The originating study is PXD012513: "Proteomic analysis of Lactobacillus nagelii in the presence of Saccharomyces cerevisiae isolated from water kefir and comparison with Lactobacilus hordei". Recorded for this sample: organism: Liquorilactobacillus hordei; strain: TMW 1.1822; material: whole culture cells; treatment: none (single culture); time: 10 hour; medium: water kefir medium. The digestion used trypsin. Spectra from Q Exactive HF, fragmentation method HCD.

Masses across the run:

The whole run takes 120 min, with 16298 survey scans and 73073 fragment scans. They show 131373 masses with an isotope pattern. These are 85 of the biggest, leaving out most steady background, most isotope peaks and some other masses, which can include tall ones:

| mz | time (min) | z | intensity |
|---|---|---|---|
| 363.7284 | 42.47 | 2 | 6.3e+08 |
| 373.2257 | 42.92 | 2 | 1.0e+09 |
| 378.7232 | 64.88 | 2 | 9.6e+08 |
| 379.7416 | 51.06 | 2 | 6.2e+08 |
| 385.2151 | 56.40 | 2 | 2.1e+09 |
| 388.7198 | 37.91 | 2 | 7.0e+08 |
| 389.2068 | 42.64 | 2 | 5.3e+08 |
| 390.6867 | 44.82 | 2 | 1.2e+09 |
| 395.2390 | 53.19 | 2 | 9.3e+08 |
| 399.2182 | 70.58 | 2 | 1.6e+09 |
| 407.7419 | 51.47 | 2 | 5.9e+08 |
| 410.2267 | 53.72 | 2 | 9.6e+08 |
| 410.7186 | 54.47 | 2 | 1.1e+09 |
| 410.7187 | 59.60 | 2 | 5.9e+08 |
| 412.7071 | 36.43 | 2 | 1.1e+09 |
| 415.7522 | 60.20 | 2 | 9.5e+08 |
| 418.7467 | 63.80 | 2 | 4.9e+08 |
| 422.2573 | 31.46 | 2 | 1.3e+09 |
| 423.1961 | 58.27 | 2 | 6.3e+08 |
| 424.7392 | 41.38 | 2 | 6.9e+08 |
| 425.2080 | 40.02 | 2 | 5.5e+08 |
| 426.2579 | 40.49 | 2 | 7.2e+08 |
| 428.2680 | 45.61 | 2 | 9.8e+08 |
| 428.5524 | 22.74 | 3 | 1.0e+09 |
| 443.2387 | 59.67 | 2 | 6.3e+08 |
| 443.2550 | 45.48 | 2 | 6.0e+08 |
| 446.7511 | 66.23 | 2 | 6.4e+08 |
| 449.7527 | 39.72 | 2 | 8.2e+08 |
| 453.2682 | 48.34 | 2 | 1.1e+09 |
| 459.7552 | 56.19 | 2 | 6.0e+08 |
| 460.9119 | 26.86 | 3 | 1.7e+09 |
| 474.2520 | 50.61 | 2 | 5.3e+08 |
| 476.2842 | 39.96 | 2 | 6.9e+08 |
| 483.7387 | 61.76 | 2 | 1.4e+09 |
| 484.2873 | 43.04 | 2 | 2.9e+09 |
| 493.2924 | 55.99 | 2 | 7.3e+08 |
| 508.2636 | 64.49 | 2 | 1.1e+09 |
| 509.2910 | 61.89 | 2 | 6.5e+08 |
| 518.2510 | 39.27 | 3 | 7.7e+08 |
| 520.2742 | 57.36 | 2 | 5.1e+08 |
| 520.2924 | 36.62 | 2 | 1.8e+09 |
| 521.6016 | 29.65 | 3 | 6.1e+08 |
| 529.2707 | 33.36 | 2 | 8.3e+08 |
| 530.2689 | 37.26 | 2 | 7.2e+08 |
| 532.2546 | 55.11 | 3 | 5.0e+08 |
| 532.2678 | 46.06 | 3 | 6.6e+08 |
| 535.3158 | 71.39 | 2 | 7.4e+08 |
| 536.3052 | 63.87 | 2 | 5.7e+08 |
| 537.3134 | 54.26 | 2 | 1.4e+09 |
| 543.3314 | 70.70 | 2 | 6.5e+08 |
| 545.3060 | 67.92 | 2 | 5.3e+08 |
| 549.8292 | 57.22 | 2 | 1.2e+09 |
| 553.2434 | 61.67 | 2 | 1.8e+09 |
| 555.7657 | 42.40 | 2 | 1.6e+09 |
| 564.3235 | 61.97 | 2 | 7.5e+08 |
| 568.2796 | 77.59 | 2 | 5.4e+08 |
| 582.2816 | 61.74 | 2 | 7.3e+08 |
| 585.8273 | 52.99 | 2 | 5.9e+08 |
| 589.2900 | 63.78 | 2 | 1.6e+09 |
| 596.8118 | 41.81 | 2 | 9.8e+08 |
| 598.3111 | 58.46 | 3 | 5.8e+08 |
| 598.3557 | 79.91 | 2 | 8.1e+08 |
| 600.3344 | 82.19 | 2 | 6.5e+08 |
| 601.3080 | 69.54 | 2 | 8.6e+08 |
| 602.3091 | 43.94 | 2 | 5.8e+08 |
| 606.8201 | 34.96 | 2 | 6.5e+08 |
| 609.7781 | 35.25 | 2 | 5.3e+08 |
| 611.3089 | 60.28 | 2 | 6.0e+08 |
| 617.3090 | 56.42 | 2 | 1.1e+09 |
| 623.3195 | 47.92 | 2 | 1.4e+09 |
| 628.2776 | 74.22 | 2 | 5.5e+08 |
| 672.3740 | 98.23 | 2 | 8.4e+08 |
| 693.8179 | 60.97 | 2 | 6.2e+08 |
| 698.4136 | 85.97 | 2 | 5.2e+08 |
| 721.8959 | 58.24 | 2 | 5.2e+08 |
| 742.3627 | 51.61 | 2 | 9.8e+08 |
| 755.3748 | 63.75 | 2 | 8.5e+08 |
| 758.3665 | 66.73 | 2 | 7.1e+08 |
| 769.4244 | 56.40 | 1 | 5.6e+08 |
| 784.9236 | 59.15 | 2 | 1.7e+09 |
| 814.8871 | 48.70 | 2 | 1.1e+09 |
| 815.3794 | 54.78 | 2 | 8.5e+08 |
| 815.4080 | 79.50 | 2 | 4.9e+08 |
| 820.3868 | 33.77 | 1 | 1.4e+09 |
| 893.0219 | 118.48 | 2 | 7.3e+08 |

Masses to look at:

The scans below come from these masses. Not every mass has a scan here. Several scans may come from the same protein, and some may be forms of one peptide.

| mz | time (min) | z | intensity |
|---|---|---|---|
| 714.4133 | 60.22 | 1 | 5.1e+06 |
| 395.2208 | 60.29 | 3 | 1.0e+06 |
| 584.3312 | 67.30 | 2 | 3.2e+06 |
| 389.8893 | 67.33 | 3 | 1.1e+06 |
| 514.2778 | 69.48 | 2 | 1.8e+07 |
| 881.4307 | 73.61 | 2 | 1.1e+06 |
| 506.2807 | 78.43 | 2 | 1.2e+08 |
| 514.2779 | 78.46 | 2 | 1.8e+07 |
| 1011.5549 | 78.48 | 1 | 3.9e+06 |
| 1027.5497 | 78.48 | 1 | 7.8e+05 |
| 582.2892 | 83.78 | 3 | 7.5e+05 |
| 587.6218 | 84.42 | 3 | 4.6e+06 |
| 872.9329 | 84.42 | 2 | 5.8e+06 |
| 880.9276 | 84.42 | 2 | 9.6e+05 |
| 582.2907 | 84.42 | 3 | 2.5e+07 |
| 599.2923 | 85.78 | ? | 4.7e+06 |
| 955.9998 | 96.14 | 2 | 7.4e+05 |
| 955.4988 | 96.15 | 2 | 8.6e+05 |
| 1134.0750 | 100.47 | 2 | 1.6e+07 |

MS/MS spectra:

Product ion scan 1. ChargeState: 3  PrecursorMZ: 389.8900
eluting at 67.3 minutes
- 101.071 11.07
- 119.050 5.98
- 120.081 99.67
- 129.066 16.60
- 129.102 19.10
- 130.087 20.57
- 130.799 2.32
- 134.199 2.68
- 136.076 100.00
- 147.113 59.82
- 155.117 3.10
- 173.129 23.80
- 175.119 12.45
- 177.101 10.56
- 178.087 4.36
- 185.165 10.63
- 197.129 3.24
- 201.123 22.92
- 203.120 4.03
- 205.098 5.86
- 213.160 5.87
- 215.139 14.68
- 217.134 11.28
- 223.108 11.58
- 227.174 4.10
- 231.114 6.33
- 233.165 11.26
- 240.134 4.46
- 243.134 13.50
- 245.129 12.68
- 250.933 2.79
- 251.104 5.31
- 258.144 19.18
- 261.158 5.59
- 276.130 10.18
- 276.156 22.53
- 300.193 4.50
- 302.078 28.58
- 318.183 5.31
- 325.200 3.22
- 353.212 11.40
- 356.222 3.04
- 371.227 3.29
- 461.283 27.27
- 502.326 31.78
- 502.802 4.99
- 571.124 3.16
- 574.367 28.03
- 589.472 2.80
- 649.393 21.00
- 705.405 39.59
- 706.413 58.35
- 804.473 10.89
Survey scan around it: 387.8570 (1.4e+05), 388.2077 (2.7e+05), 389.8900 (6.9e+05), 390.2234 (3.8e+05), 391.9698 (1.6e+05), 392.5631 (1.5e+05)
Peak labels: {"y1 +R": 175.119, "y4 +ASK": 461.283, "y5 +L": 574.367, "y6 +M": 705.405, "y6 2+": 353.212, "y7 +V": 804.473, "y9 2+ +SL": 502.802, "b2 +YS": 251.104, "a2": 223.108, "internal-SLV": 300.193, "immonium Y": 136.076}
Putative peptide: YSLVMLASKR (confidence 99%)
Source protein: DNA-directed RNA polymerase subunit omega (rpoZ, A0A3Q8CM67, Liquorilactobacillus hordei)

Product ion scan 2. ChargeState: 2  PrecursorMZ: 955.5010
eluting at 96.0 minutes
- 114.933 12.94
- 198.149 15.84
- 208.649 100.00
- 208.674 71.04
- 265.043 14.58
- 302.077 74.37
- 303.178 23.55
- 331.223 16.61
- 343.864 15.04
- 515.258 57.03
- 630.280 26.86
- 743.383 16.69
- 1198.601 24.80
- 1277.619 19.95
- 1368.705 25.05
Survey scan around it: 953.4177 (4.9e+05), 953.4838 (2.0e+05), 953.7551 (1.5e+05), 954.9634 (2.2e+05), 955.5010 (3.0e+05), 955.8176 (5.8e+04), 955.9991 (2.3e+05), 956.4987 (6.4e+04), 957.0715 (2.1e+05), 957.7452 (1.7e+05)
Peak labels: {"y2 +QR": 303.178, "y4 +PD": 515.258, "y5 +D": 630.280, "y6 +I": 743.383, "y10": 1198.601, "y12 +VA": 1368.705}
Putative peptide: ALEEVVANDLIIDPDQR (confidence 90%)
Source protein: DNA-directed RNA polymerase subunit omega (rpoZ, A0A3Q8CM67, Liquorilactobacillus hordei)

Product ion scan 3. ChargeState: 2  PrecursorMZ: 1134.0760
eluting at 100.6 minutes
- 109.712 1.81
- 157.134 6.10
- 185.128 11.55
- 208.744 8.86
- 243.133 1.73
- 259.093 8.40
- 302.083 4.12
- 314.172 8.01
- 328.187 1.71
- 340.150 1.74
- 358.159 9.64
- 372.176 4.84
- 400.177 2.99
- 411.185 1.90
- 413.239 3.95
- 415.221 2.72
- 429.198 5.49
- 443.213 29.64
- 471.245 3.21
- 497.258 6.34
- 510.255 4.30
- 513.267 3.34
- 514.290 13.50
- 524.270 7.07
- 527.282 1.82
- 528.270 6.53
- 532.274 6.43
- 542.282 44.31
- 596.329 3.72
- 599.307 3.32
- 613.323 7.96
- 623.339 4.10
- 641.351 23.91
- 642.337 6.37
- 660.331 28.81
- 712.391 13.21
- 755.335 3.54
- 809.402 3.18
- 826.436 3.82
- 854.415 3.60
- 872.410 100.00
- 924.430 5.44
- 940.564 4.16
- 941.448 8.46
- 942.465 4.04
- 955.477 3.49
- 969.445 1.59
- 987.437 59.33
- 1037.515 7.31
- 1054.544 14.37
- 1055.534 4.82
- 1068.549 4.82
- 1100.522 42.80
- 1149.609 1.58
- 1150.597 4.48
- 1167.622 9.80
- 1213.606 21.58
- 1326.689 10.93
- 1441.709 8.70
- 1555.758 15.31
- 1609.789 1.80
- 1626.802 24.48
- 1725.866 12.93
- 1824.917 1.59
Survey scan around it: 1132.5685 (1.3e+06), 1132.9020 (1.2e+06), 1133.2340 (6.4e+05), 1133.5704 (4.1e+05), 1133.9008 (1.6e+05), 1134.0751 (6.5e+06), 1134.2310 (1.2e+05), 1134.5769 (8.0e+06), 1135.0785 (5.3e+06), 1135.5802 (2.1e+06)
Relative to scan 2, the neutral mass is about 357.15 Da heavier. Moved by the same mass: that scan's y2 to 660.331 (y5 here), y4 to 872.410 (y7 here), y5 to 987.437 (y8 here), y6 to 1100.522 (y9 here), y10 to 1555.758 (y13 here).
Peak labels: {"y4": 532.274, "y5 +Q": 660.331, "y7 +PD": 872.410, "y8 +D": 987.437, "y9 +I": 1100.522, "y10 +I": 1213.606, "y11 +L": 1326.689, "y12 +D": 1441.709, "y13 +N": 1555.758, "y14 +A": 1626.802, "y15 +V": 1725.866, "y16 +V": 1824.917, "b2 +AL": 185.128, "b3 +E": 314.172, "b4 +E": 443.213, "b5 +V": 542.282, "b6 +V": 641.351, "b7 +A": 712.391, "b8 +N": 826.436, "b9 +D": 941.448, "b10 +L": 1054.544, "b11 +I": 1167.622, "y3-H2O": 358.159, "b5-H2O": 524.270, "b6-H2O": 623.339, "b8-NH3": 809.402, "b9-NH3": 924.430, "b10-NH3": 1037.515, "b11-H2O": 1149.609, "b11-NH3": 1150.597, "a2": 157.134, "a4": 415.221, "a5": 514.290, "internal-LE": 243.133, "internal-EE": 259.093, "internal-EVV": 328.187, "internal-LEE": 372.176, "internal-LEEV": 471.245, "internal-PDQREE": 755.335}
Putative peptide: ALEEVVANDLIIDPDQREEV (confidence 99%)
Source protein: DNA-directed RNA polymerase subunit omega (rpoZ, A0A3Q8CM67, Liquorilactobacillus hordei)

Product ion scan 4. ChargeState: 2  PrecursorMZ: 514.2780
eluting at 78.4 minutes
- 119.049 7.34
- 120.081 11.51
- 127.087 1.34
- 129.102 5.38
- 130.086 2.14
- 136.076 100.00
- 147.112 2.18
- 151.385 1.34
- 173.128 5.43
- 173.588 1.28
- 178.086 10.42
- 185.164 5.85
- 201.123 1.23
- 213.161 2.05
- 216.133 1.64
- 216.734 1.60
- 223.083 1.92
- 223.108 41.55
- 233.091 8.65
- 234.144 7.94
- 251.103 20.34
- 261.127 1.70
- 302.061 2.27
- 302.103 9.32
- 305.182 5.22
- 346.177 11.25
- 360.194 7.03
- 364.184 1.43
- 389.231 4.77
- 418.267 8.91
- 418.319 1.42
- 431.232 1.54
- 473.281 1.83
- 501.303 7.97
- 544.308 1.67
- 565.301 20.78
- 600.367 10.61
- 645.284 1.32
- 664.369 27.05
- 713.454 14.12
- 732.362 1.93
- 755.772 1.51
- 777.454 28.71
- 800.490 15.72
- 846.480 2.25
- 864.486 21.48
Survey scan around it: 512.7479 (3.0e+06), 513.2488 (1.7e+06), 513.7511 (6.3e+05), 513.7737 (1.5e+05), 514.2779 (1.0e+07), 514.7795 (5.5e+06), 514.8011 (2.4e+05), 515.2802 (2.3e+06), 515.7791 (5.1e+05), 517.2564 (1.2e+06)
Relative to scan 1, the neutral mass is about 140.11 Da lighter. Recurring here: that scan's b2. Shifted by that mass: scan 1's y6 to 565.301 (y5 here), y7 to 664.369 (y6 here).
Peak labels: {"y1 +K": 147.112, "y2 +S": 234.144, "y3 +A": 305.182, "y4 +L": 418.267, "y5 +M[+15.9949]": 565.301, "y6 +V": 664.369, "y7 +L": 777.454, "y7 2+": 389.231, "y8 +S": 864.486, "b2 +YS": 251.103, "b3 +L": 364.184, "y1-H2O": 129.102, "y1-NH3": 130.086, "y2-H2O": 216.133, "y4-NH3 2+": 201.123, "y5-CH4SO": 501.303, "y6-CH4SO": 600.367, "y7-CH4SO": 713.454, "y8-CH4SO": 800.490, "y8-H2O": 846.480, "b2-H2O": 233.091, "b3-H2O": 346.177, "a2": 223.108, "internal-LV-CO": 185.164, "internal-LV": 213.161, "internal-M[+15.9949]L": 261.127, "internal-LVM[+15.9949]": 360.194, "internal-VM[+15.9949]LA": 431.232, "internal-LVM[+15.9949]L": 473.281, "immonium Y": 136.076}
Putative peptide: YSLVM[+15.9949]LASK (confidence 99%)
Source protein: DNA-directed RNA polymerase subunit omega (rpoZ, A0A3Q8CM67, Liquorilactobacillus hordei)

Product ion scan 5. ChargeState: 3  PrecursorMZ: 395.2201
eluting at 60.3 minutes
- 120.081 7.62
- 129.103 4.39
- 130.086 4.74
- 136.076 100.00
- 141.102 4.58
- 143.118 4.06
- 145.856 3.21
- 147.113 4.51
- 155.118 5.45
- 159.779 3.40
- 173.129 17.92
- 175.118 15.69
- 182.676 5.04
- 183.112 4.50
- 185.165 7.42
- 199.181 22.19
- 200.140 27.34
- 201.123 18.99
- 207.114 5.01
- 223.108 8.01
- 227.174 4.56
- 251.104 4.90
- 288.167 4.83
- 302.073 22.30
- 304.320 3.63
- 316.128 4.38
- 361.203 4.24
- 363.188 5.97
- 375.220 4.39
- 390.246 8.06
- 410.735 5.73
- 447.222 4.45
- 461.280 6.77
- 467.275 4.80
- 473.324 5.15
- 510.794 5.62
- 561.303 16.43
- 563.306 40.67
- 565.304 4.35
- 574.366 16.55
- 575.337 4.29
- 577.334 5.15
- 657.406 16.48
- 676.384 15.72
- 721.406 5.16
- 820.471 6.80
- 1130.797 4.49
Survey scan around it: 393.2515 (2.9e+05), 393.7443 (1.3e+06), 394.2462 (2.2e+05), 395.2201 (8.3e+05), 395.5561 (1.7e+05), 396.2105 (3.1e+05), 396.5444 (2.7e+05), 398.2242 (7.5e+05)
Against scan 1, this peptide measures about 15.99 Da heavier. The peaks in common include that scan's b2, y1, y4 and y5. Moved by the same mass, divided by the ion's charge: scan 1's y6 to 721.406, y6 2+ to 361.203, y7 to 820.471, y9 2+ to 510.794.
Peak labels: {"y1 +R": 175.118, "y3 +SK": 390.246, "y4 +A": 461.280, "y5 +L": 574.366, "y6 +M[+15.9949]": 721.406, "y6 2+": 361.203, "y7 +V": 820.471, "y7 2+": 410.735, "y8 2+ +L": 467.275, "y9 2+ +S": 510.794, "b2 +YS": 251.104, "y6-CH4SO": 657.406, "a2": 223.108, "immonium Y": 136.076}
Putative peptide: YSLVM[+15.9949]LASKR (confidence 99%)
Source protein: DNA-directed RNA polymerase subunit omega (rpoZ, A0A3Q8CM67, Liquorilactobacillus hordei)

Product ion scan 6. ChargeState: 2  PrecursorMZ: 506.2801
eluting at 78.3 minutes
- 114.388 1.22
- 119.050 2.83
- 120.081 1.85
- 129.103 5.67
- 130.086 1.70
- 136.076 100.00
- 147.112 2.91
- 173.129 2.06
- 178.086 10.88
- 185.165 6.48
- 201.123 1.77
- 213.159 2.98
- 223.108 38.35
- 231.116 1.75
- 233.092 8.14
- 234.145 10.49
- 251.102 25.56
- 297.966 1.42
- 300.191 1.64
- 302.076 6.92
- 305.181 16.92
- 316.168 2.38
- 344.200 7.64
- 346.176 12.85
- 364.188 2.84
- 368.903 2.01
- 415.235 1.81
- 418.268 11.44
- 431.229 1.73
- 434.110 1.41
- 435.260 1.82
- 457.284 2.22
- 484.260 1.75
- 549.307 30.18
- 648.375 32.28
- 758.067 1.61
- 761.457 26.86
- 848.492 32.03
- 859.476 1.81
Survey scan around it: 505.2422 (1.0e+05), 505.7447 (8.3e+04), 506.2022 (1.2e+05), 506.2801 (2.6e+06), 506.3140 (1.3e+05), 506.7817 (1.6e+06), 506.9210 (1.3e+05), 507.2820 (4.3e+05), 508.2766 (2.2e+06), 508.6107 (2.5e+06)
Against scan 4, this peptide measures about 16.00 Da lighter. Shared peaks include that scan's b2, b3, y1, y2, y3 and y4. Shifted by that mass: that scan's y5 to 549.307, y6 to 648.375, y7 to 761.457, y8 to 848.492.
Peak labels: {"y1 +K": 147.112, "y2 +S": 234.145, "y3 +A": 305.181, "y4 +L": 418.268, "y5 +M": 549.307, "y6 +V": 648.375, "y7 +L": 761.457, "y8 +S": 848.492, "b2 +YS": 251.102, "b3 +L": 364.188, "y1-H2O": 129.103, "y1-NH3": 130.086, "y4-NH3 2+": 201.123, "b2-H2O": 233.092, "b3-H2O": 346.176, "a2": 223.108, "internal-LV-CO": 185.165, "internal-LV": 213.159, "internal-VM": 231.116, "internal-SLV": 300.191, "internal-MLA": 316.168, "internal-LVM": 344.200, "internal-VMLA": 415.235, "internal-SLVM": 431.229, "internal-LVML": 457.284, "immonium Y": 136.076}
Putative peptide: YSLVMLASK (confidence 99%)
Source protein: DNA-directed RNA polymerase subunit omega (rpoZ, A0A3Q8CM67, Liquorilactobacillus hordei)

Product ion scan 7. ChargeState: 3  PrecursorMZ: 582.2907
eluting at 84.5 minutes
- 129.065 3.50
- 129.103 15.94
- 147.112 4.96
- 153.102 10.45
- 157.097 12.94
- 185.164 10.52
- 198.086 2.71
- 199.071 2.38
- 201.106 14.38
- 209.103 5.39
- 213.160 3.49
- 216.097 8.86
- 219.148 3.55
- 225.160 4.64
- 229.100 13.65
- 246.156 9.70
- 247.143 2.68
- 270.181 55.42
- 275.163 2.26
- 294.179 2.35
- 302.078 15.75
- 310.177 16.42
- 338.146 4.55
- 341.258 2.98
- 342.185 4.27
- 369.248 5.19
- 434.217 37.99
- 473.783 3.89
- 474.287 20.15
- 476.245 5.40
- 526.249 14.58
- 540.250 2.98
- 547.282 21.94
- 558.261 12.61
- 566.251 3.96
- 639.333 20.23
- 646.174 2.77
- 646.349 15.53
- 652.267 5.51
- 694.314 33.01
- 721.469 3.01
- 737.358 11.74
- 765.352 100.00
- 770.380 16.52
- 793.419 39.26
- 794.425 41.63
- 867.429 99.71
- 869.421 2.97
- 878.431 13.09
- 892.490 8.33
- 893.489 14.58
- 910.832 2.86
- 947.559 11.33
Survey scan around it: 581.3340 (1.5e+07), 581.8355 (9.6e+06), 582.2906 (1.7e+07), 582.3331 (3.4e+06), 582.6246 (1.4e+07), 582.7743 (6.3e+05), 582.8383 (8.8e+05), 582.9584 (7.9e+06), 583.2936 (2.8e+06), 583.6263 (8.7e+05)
Peak labels: {"y1 +K": 147.112, "y2 +Y": 310.177, "y4 +SE": 526.249, "y5 +L": 639.333, "y6 +M": 770.380, "y7 +P": 867.429, "y7 2+": 434.217, "b2 +AH": 209.103, "b3 +E": 338.146, "b5 +LD": 566.251, "b7 +AG": 694.314, "b8 +A": 765.352, "b9 +I": 878.431, "y1-H2O": 129.103, "a8": 737.358, "internal-AG": 129.065, "internal-PM-CO": 201.106, "internal-PM": 229.100, "internal-IPM": 342.185, "internal-PMLSE": 558.261}
Putative peptide: AHELDAGAIPMLSEYK (confidence 99%)
Source protein: DNA-directed RNA polymerase subunit omega (rpoZ, A0A3Q8CM67, Liquorilactobacillus hordei)

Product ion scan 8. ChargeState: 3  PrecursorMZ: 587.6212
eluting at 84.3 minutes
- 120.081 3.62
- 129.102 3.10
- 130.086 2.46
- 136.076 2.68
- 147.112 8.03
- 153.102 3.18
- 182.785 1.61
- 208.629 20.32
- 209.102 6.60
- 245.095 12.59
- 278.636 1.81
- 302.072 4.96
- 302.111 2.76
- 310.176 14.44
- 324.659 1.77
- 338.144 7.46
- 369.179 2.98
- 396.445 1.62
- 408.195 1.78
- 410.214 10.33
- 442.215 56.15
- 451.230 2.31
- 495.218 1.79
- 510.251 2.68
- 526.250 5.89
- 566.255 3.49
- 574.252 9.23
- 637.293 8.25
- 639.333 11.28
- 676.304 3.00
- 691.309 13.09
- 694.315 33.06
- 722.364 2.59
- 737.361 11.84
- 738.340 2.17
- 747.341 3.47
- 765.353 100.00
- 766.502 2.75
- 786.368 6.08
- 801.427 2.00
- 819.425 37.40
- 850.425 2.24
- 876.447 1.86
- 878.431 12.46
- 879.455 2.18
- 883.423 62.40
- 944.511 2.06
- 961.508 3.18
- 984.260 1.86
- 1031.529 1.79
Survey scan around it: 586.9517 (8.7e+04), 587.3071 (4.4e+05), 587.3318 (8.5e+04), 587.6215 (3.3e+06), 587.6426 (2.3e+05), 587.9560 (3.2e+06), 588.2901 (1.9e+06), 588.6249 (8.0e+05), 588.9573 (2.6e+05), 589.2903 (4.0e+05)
Against scan 7, the neutral mass is about 15.99 Da heavier. The peaks in common include that scan's b5, b7, b8, b9, y1, y2, y4 and y5. Shifted by that mass, divided by the ion's charge: that scan's y6 to 786.368, y7 to 883.423, y7 2+ to 442.215.
Peak labels: {"y1 +K": 147.112, "y2 +Y": 310.176, "y4 +SE": 526.250, "y5 +L": 639.333, "y6 +M[+15.9949]": 786.368, "y7 +P": 883.423, "y7 2+": 442.215, "b2 +AH": 209.102, "b3 +E": 338.144, "b4 +L": 451.230, "b5 +D": 566.255, "b6 +A": 637.293, "b7 +G": 694.315, "b8 +A": 765.353, "b9 +I": 878.431, "y1-H2O": 129.102, "y1-NH3": 130.086, "y7-CH4SO": 819.425, "y7-CH4SO 2+": 410.214, "b7-H2O": 676.304, "b8-H2O": 747.341, "a8": 737.361, "internal-PM[+15.9949]": 245.095, "internal-HELD": 495.218, "internal-PM[+15.9949]LSE": 574.252, "immonium Y": 136.076}
Putative peptide: AHELDAGAIPM[+15.9949]LSEYK (confidence 99%)
Source protein: DNA-directed RNA polymerase subunit omega (rpoZ, A0A3Q8CM67, Liquorilactobacillus hordei)

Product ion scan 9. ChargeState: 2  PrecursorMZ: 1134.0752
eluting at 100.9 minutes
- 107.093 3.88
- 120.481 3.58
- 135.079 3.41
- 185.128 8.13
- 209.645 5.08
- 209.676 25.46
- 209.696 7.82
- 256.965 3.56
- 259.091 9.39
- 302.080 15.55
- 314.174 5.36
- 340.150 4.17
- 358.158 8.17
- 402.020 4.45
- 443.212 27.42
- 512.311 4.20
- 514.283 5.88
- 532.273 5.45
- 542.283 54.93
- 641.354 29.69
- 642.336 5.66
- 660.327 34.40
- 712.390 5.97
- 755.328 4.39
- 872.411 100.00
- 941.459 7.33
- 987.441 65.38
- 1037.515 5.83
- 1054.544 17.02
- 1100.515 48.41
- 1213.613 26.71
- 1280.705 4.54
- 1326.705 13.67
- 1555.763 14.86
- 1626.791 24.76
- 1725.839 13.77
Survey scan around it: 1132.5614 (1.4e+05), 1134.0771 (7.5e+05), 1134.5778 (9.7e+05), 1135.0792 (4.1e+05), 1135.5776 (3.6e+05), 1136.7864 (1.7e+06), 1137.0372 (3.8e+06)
The same precursor as scan 3 and at about the same time. Shared peaks include that scan's y7, y8, y9, y10, y11, y13, y14 and y15.
Peak labels: {"y4": 532.273, "y5 +Q": 660.327, "y7 +PD": 872.411, "y8 +D": 987.441, "y9 +I": 1100.515, "y10 +I": 1213.613, "y11 +L": 1326.705, "y13 +ND": 1555.763, "y14 +A": 1626.791, "y15 +V": 1725.839, "b2 +AL": 185.128, "b3 +E": 314.174, "b4 +E": 443.212, "b5 +V": 542.283, "b6 +V": 641.354, "b7 +A": 712.390, "b9 +ND": 941.459, "b10 +L": 1054.544, "b12 +II": 1280.705, "y3-H2O": 358.158, "b10-NH3": 1037.515, "internal-EE": 259.091, "internal-PDQREE": 755.328}
Putative peptide: ALEEVVANDLIIDPDQREEV (confidence 99%)
Source protein: DNA-directed RNA polymerase subunit omega (rpoZ, A0A3Q8CM67, Liquorilactobacillus hordei)

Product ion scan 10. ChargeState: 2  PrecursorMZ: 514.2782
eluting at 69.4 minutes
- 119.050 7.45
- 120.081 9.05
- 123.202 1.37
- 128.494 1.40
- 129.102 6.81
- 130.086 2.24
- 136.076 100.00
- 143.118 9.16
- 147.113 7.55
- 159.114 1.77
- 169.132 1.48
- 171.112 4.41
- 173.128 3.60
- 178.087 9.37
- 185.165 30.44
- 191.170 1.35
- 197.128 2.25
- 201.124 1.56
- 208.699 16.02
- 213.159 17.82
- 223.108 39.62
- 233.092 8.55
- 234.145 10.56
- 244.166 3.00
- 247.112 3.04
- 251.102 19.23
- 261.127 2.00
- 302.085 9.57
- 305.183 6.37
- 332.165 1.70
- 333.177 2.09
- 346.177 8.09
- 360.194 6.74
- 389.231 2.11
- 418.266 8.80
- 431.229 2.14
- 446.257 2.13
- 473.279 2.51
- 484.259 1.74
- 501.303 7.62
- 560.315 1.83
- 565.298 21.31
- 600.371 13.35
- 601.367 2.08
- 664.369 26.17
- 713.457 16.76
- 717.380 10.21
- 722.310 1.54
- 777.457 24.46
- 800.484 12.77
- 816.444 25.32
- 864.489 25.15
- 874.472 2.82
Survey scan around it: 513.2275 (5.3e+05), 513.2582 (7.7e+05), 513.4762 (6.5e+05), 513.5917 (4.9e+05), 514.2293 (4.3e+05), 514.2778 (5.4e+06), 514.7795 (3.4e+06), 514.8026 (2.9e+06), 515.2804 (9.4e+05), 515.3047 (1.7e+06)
The same precursor as scan 4, but 9 min earlier. Recurring here: that scan's y2, y3, y4, y5, y6, y7, y7 2+ and y8.
Peak labels: {"y1 +K": 147.113, "y2 +S": 234.145, "y3 +A": 305.183, "y4 +L": 418.266, "y5 +M[+15.9949]": 565.298, "y6 +V": 664.369, "y7 +L": 777.457, "y7 2+": 389.231, "y8 +S": 864.489, "b2 +YS": 251.102, "y1-H2O": 129.102, "y1-NH3": 130.086, "y4-NH3 2+": 201.124, "y5-CH4SO": 501.303, "y6-CH4SO": 600.371, "y7-CH4SO": 713.457, "y8-CH4SO": 800.484, "b2-H2O": 233.092, "b3-H2O": 346.177, "a2": 223.108, "internal-LV-CO": 185.165, "internal-LV": 213.159, "internal-VM[+15.9949]": 247.112, "internal-M[+15.9949]L": 261.127, "internal-M[+15.9949]LA": 332.165, "internal-LVM[+15.9949]": 360.194, "internal-LVM[+15.9949]L": 473.279, "immonium Y": 136.076}
Putative peptide: YSLVM[+15.9949]LASK (confidence 99%)
Source protein: DNA-directed RNA polymerase subunit omega (rpoZ, A0A3Q8CM67, Liquorilactobacillus hordei)

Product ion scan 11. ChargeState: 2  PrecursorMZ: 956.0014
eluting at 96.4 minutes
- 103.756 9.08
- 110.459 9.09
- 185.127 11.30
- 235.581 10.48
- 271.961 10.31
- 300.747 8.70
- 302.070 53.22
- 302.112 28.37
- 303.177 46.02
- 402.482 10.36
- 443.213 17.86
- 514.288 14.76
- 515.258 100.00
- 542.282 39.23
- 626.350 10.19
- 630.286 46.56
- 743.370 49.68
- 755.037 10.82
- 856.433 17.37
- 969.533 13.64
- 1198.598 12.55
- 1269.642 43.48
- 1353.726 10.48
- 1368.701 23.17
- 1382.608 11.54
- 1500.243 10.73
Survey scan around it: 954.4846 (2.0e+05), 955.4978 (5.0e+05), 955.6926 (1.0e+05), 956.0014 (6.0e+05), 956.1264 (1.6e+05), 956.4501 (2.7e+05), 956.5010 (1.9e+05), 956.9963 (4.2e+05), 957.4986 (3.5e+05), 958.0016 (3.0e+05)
Peak labels: {"y2 +QR": 303.177, "y4 +PD": 515.258, "y5 +D": 630.286, "y6 +I": 743.370, "y8 +LI": 969.533, "y10 +ND": 1198.598, "y11 +A": 1269.642, "y12 +V": 1368.701, "b2 +AL": 185.127, "b4 +EE": 443.213, "b5 +V": 542.282, "a5": 514.288}
Putative peptide: ALEEVVANDLIIDPDQR at M+1 (confidence 99%)
Source protein: DNA-directed RNA polymerase subunit omega (rpoZ, A0A3Q8CM67, Liquorilactobacillus hordei)

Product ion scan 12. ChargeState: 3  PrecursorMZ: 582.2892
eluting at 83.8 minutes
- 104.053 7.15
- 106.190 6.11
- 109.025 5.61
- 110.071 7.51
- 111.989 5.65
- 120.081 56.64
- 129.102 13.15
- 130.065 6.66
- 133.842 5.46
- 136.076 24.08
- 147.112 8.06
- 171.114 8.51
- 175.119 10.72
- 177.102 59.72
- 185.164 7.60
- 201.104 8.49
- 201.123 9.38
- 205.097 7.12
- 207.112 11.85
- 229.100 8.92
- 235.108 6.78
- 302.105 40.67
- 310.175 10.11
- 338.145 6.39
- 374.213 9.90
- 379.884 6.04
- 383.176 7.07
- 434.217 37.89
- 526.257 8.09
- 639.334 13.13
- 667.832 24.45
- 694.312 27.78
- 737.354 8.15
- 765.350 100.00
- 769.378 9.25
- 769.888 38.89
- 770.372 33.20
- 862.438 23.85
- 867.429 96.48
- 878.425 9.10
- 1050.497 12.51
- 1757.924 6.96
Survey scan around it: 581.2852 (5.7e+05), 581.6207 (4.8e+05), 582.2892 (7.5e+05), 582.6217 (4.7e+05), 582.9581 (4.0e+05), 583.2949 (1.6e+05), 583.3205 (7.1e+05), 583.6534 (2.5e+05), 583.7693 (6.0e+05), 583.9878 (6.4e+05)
Same precursor as scan 7. The peaks in common include that scan's b9, y1, y2, y4, y5, y6, y7 and y7 2+.
Peak labels: {"y1 +K": 147.112, "y2 +Y": 310.175, "y4 +SE": 526.257, "y5 +L": 639.334, "y6 +M": 770.372, "y7 +P": 867.429, "y7 2+": 434.217, "b3 +AHE": 338.145, "b7": 694.312, "b8 +A": 765.350, "b8 2+": 383.176, "b9 +I": 878.425, "y1-H2O": 129.102, "a8": 737.354, "internal-PM-CO": 201.104, "internal-LS": 201.123, "internal-PM": 229.100, "immonium M": 104.053, "immonium H": 110.071, "immonium Y": 136.076}
Putative peptide: AHELDAGAIPMLSEYK (confidence 99%)
Source protein: DNA-directed RNA polymerase subunit omega (rpoZ, A0A3Q8CM67, Liquorilactobacillus hordei)

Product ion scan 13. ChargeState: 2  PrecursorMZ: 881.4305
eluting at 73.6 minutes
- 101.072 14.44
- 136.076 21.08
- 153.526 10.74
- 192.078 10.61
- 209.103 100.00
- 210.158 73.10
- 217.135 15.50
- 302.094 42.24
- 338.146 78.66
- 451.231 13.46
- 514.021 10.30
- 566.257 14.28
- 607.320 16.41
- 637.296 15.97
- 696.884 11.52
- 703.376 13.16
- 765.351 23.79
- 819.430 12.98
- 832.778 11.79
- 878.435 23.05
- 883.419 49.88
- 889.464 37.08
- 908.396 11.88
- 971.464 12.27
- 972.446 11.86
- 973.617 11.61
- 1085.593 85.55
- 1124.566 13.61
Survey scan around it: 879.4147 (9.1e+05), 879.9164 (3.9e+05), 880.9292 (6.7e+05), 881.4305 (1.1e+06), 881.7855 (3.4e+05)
Peak labels: {"y7": 883.419, "y10 +GAI": 1124.566, "b2 +AH": 209.103, "b3 +E": 338.146, "b4 +L": 451.231, "b5 +D": 566.257, "b6 +A": 637.296, "b8 +GA": 765.351, "b9 +I": 878.435, "y7-CH4SO": 819.430, "immonium Y": 136.076}
Putative peptide: AHELDAGAIPM[+15.9949]LSEYK at M+1 (confidence 90%)
Source protein: DNA-directed RNA polymerase subunit omega (rpoZ, A0A3Q8CM67, Liquorilactobacillus hordei)

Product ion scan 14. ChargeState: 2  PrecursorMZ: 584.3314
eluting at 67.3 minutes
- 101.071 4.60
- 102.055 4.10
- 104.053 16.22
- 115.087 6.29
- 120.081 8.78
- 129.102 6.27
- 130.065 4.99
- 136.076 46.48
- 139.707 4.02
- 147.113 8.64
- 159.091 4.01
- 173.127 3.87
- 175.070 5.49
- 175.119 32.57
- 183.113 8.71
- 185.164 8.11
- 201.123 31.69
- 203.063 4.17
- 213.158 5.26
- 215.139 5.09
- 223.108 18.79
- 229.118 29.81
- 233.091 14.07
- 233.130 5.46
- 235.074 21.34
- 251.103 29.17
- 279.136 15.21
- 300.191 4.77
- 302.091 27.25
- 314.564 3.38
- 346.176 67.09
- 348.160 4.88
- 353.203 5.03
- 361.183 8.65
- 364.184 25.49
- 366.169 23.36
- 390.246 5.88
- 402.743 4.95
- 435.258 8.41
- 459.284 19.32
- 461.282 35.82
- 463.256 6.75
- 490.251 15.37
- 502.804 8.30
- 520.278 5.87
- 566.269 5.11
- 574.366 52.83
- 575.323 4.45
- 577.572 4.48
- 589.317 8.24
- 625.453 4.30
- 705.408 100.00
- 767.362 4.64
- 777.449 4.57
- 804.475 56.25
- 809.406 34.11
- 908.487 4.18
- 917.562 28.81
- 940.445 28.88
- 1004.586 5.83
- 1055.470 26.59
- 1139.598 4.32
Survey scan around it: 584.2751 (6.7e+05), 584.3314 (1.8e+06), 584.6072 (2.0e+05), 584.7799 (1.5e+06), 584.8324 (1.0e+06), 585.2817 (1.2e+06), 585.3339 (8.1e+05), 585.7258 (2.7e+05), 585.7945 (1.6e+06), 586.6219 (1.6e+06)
The same neutral mass as scan 1, at another charge and at about the same time. Shared peaks include scan 1's b2, y1, y4, y5, y6, y6 2+, y7 and y9 2+.
Peak labels: {"y1 +R": 175.119, "y3 +SK": 390.246, "y4 +A": 461.282, "y5 +L": 574.366, "y6 +M": 705.408, "y6 2+": 353.203, "y7 +V": 804.475, "y7 2+": 402.743, "y8 +L": 917.562, "y8 2+": 459.284, "y9 +S": 1004.586, "y9 2+": 502.804, "b2 +YS": 251.103, "b3 +L": 364.184, "b4 +V": 463.256, "b2-H2O": 233.091, "b3-H2O": 346.176, "a2": 223.108, "a4": 435.258, "parent-H2O 2+": 575.323, "internal-SL-CO": 173.127, "internal-SL-H2O": 183.113, "internal-LV-CO": 185.164, "internal-SL": 201.123, "internal-LV": 213.158, "internal-SLV": 300.191, "immonium M": 104.053, "immonium Y": 136.076}
Putative peptide: YSLVMLASKR (confidence 99%)
Source protein: DNA-directed RNA polymerase subunit omega (rpoZ, A0A3Q8CM67, Liquorilactobacillus hordei)
Probable co-eluting peptide: IDMGYVDVEK/2 at m/z 584.78, with y1 147.113, b2 229.118, y4 490.251, y5 589.317, y7 809.406, y8 940.445, y9 1055.470

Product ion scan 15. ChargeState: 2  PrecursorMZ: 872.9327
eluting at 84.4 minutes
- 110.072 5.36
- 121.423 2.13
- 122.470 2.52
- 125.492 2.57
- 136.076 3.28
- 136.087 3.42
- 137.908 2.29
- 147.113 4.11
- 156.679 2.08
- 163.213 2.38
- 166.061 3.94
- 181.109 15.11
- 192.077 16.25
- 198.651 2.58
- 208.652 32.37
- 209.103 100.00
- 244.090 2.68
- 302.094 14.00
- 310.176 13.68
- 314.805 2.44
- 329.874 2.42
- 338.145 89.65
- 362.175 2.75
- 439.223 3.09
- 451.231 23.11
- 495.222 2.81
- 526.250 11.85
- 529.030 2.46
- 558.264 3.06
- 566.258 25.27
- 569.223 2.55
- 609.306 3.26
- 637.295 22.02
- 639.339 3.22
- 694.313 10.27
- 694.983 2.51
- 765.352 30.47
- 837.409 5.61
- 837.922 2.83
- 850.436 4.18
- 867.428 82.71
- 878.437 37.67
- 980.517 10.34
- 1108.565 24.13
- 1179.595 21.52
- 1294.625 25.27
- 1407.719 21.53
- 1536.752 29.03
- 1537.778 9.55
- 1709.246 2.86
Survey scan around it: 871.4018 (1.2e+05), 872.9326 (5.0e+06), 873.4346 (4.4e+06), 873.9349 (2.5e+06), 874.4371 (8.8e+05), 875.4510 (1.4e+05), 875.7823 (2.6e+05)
Same neutral mass as scan 7, at another charge and at about the same time. Recurring here: scan 7's b7, b8, b9, y1, y2, y4, y5 and y7.
Peak labels: {"y1 +K": 147.113, "y2 +Y": 310.176, "y3 +E": 439.223, "y4 +S": 526.250, "y5 +L": 639.339, "y7 +PM": 867.428, "y8 +I": 980.517, "y10 +GA": 1108.565, "y11 +A": 1179.595, "y12 +D": 1294.625, "y13 +L": 1407.719, "y14 +E": 1536.752, "y15 2+ +H": 837.409, "b2 +AH": 209.103, "b3 +E": 338.145, "b4 +L": 451.231, "b5 +D": 566.258, "b6 +A": 637.295, "b7 +G": 694.313, "b8 +A": 765.352, "b9 +I": 878.437, "a2": 181.109, "a9": 850.436, "internal-HELD": 495.222, "immonium H": 110.072, "immonium Y": 136.076}
Putative peptide: AHELDAGAIPMLSEYK (confidence 99%)
Source protein: DNA-directed RNA polymerase subunit omega (rpoZ, A0A3Q8CM67, Liquorilactobacillus hordei)

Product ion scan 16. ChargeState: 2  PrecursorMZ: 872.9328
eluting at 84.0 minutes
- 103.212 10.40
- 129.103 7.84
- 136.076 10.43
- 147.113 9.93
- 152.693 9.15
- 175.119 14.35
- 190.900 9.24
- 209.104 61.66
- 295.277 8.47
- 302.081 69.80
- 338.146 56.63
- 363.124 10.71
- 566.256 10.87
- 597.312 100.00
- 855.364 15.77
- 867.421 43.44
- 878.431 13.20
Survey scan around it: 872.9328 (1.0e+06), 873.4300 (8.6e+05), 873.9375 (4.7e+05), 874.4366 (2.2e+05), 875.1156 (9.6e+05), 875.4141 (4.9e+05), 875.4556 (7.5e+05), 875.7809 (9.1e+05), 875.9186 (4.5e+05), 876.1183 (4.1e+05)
Same precursor as scan 15 and at about the same time. Shared peaks include scan 15's b2, b3, b5, b9, y1 and y7.
Peak labels: {"y1 +K": 147.113, "y7": 867.421, "b2 +AH": 209.104, "b3 +E": 338.146, "b5 +LD": 566.256, "b9": 878.431, "y1-H2O": 129.103, "immonium Y": 136.076}
Putative peptide: AHELDAGAIPMLSEYK (confidence 90%)
Source protein: DNA-directed RNA polymerase subunit omega (rpoZ, A0A3Q8CM67, Liquorilactobacillus hordei)

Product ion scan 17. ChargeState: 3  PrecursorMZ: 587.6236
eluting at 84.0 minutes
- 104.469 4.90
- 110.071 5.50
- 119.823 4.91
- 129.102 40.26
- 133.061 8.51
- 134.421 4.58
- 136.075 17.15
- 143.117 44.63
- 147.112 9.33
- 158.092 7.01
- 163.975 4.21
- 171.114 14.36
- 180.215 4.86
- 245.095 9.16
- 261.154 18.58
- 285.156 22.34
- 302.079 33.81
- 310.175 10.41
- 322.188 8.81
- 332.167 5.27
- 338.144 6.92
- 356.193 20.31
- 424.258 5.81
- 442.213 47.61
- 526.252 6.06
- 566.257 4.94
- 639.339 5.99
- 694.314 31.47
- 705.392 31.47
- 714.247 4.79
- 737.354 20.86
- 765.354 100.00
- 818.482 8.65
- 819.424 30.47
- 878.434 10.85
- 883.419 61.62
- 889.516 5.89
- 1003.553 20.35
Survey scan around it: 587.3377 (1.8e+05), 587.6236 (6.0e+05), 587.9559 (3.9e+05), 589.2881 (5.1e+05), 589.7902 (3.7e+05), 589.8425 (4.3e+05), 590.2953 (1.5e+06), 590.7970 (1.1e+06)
Same precursor as scan 8 and at about the same time. Recurring here: that scan's b8, b9, y1, y2, y4, y5, y7 and y7 2+.
Peak labels: {"y1 +K": 147.112, "y2 +Y": 310.175, "y4 +SE": 526.252, "y5 +L": 639.339, "y7 +PM[+15.9949]": 883.419, "y7 2+": 442.213, "b3 +AHE": 338.144, "b5 +LD": 566.257, "b7 +AG": 694.314, "b8 +A": 765.354, "b9 +I": 878.434, "y1-H2O": 129.102, "y7-CH4SO": 819.424, "a8": 737.354, "internal-PM[+15.9949]": 245.095, "immonium H": 110.071, "immonium Y": 136.075}
Putative peptide: AHELDAGAIPM[+15.9949]LSEYK (confidence 99%)
Source protein: DNA-directed RNA polymerase subunit omega (rpoZ, A0A3Q8CM67, Liquorilactobacillus hordei)

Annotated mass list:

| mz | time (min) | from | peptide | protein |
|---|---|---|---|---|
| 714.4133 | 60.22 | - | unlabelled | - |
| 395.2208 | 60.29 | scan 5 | YSLVM[+15.9949]LASKR | rpoZ |
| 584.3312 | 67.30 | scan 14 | YSLVMLASKR | rpoZ |
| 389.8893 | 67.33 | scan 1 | YSLVMLASKR | rpoZ |
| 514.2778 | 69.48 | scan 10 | YSLVM[+15.9949]LASK | rpoZ |
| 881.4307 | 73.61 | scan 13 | AHELDAGAIPM[+15.9949]LSEYK at M+1 | rpoZ |
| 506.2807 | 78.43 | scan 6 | YSLVMLASK | rpoZ |
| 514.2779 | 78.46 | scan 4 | YSLVM[+15.9949]LASK | rpoZ |
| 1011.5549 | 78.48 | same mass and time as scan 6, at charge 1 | YSLVMLASK | rpoZ |
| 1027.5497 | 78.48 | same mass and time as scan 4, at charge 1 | YSLVM[+15.9949]LASK | rpoZ |
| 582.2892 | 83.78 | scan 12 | AHELDAGAIPMLSEYK | rpoZ |
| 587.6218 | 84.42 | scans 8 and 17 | AHELDAGAIPM[+15.9949]LSEYK | rpoZ |
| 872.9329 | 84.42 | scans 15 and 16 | AHELDAGAIPMLSEYK | rpoZ |
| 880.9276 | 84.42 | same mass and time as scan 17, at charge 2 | AHELDAGAIPM[+15.9949]LSEYK | rpoZ |
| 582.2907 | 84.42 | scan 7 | AHELDAGAIPMLSEYK | rpoZ |
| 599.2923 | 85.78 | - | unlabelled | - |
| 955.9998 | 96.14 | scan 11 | ALEEVVANDLIIDPDQR at M+1 | rpoZ |
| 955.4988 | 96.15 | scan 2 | ALEEVVANDLIIDPDQR | rpoZ |
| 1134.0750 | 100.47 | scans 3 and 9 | ALEEVVANDLIIDPDQREEV | rpoZ |

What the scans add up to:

- Scans 1, 2, 3, 4, 5, 6, 7, 8, 9, 10, 11, 12, 13, 14, 15, 16 and 17: 5 peptides of DNA-directed RNA polymerase subunit omega (rpoZ, A0A3Q8CM67, Liquorilactobacillus hordei). These scans cover residues 18-43 and 51-70 of its 70 residues.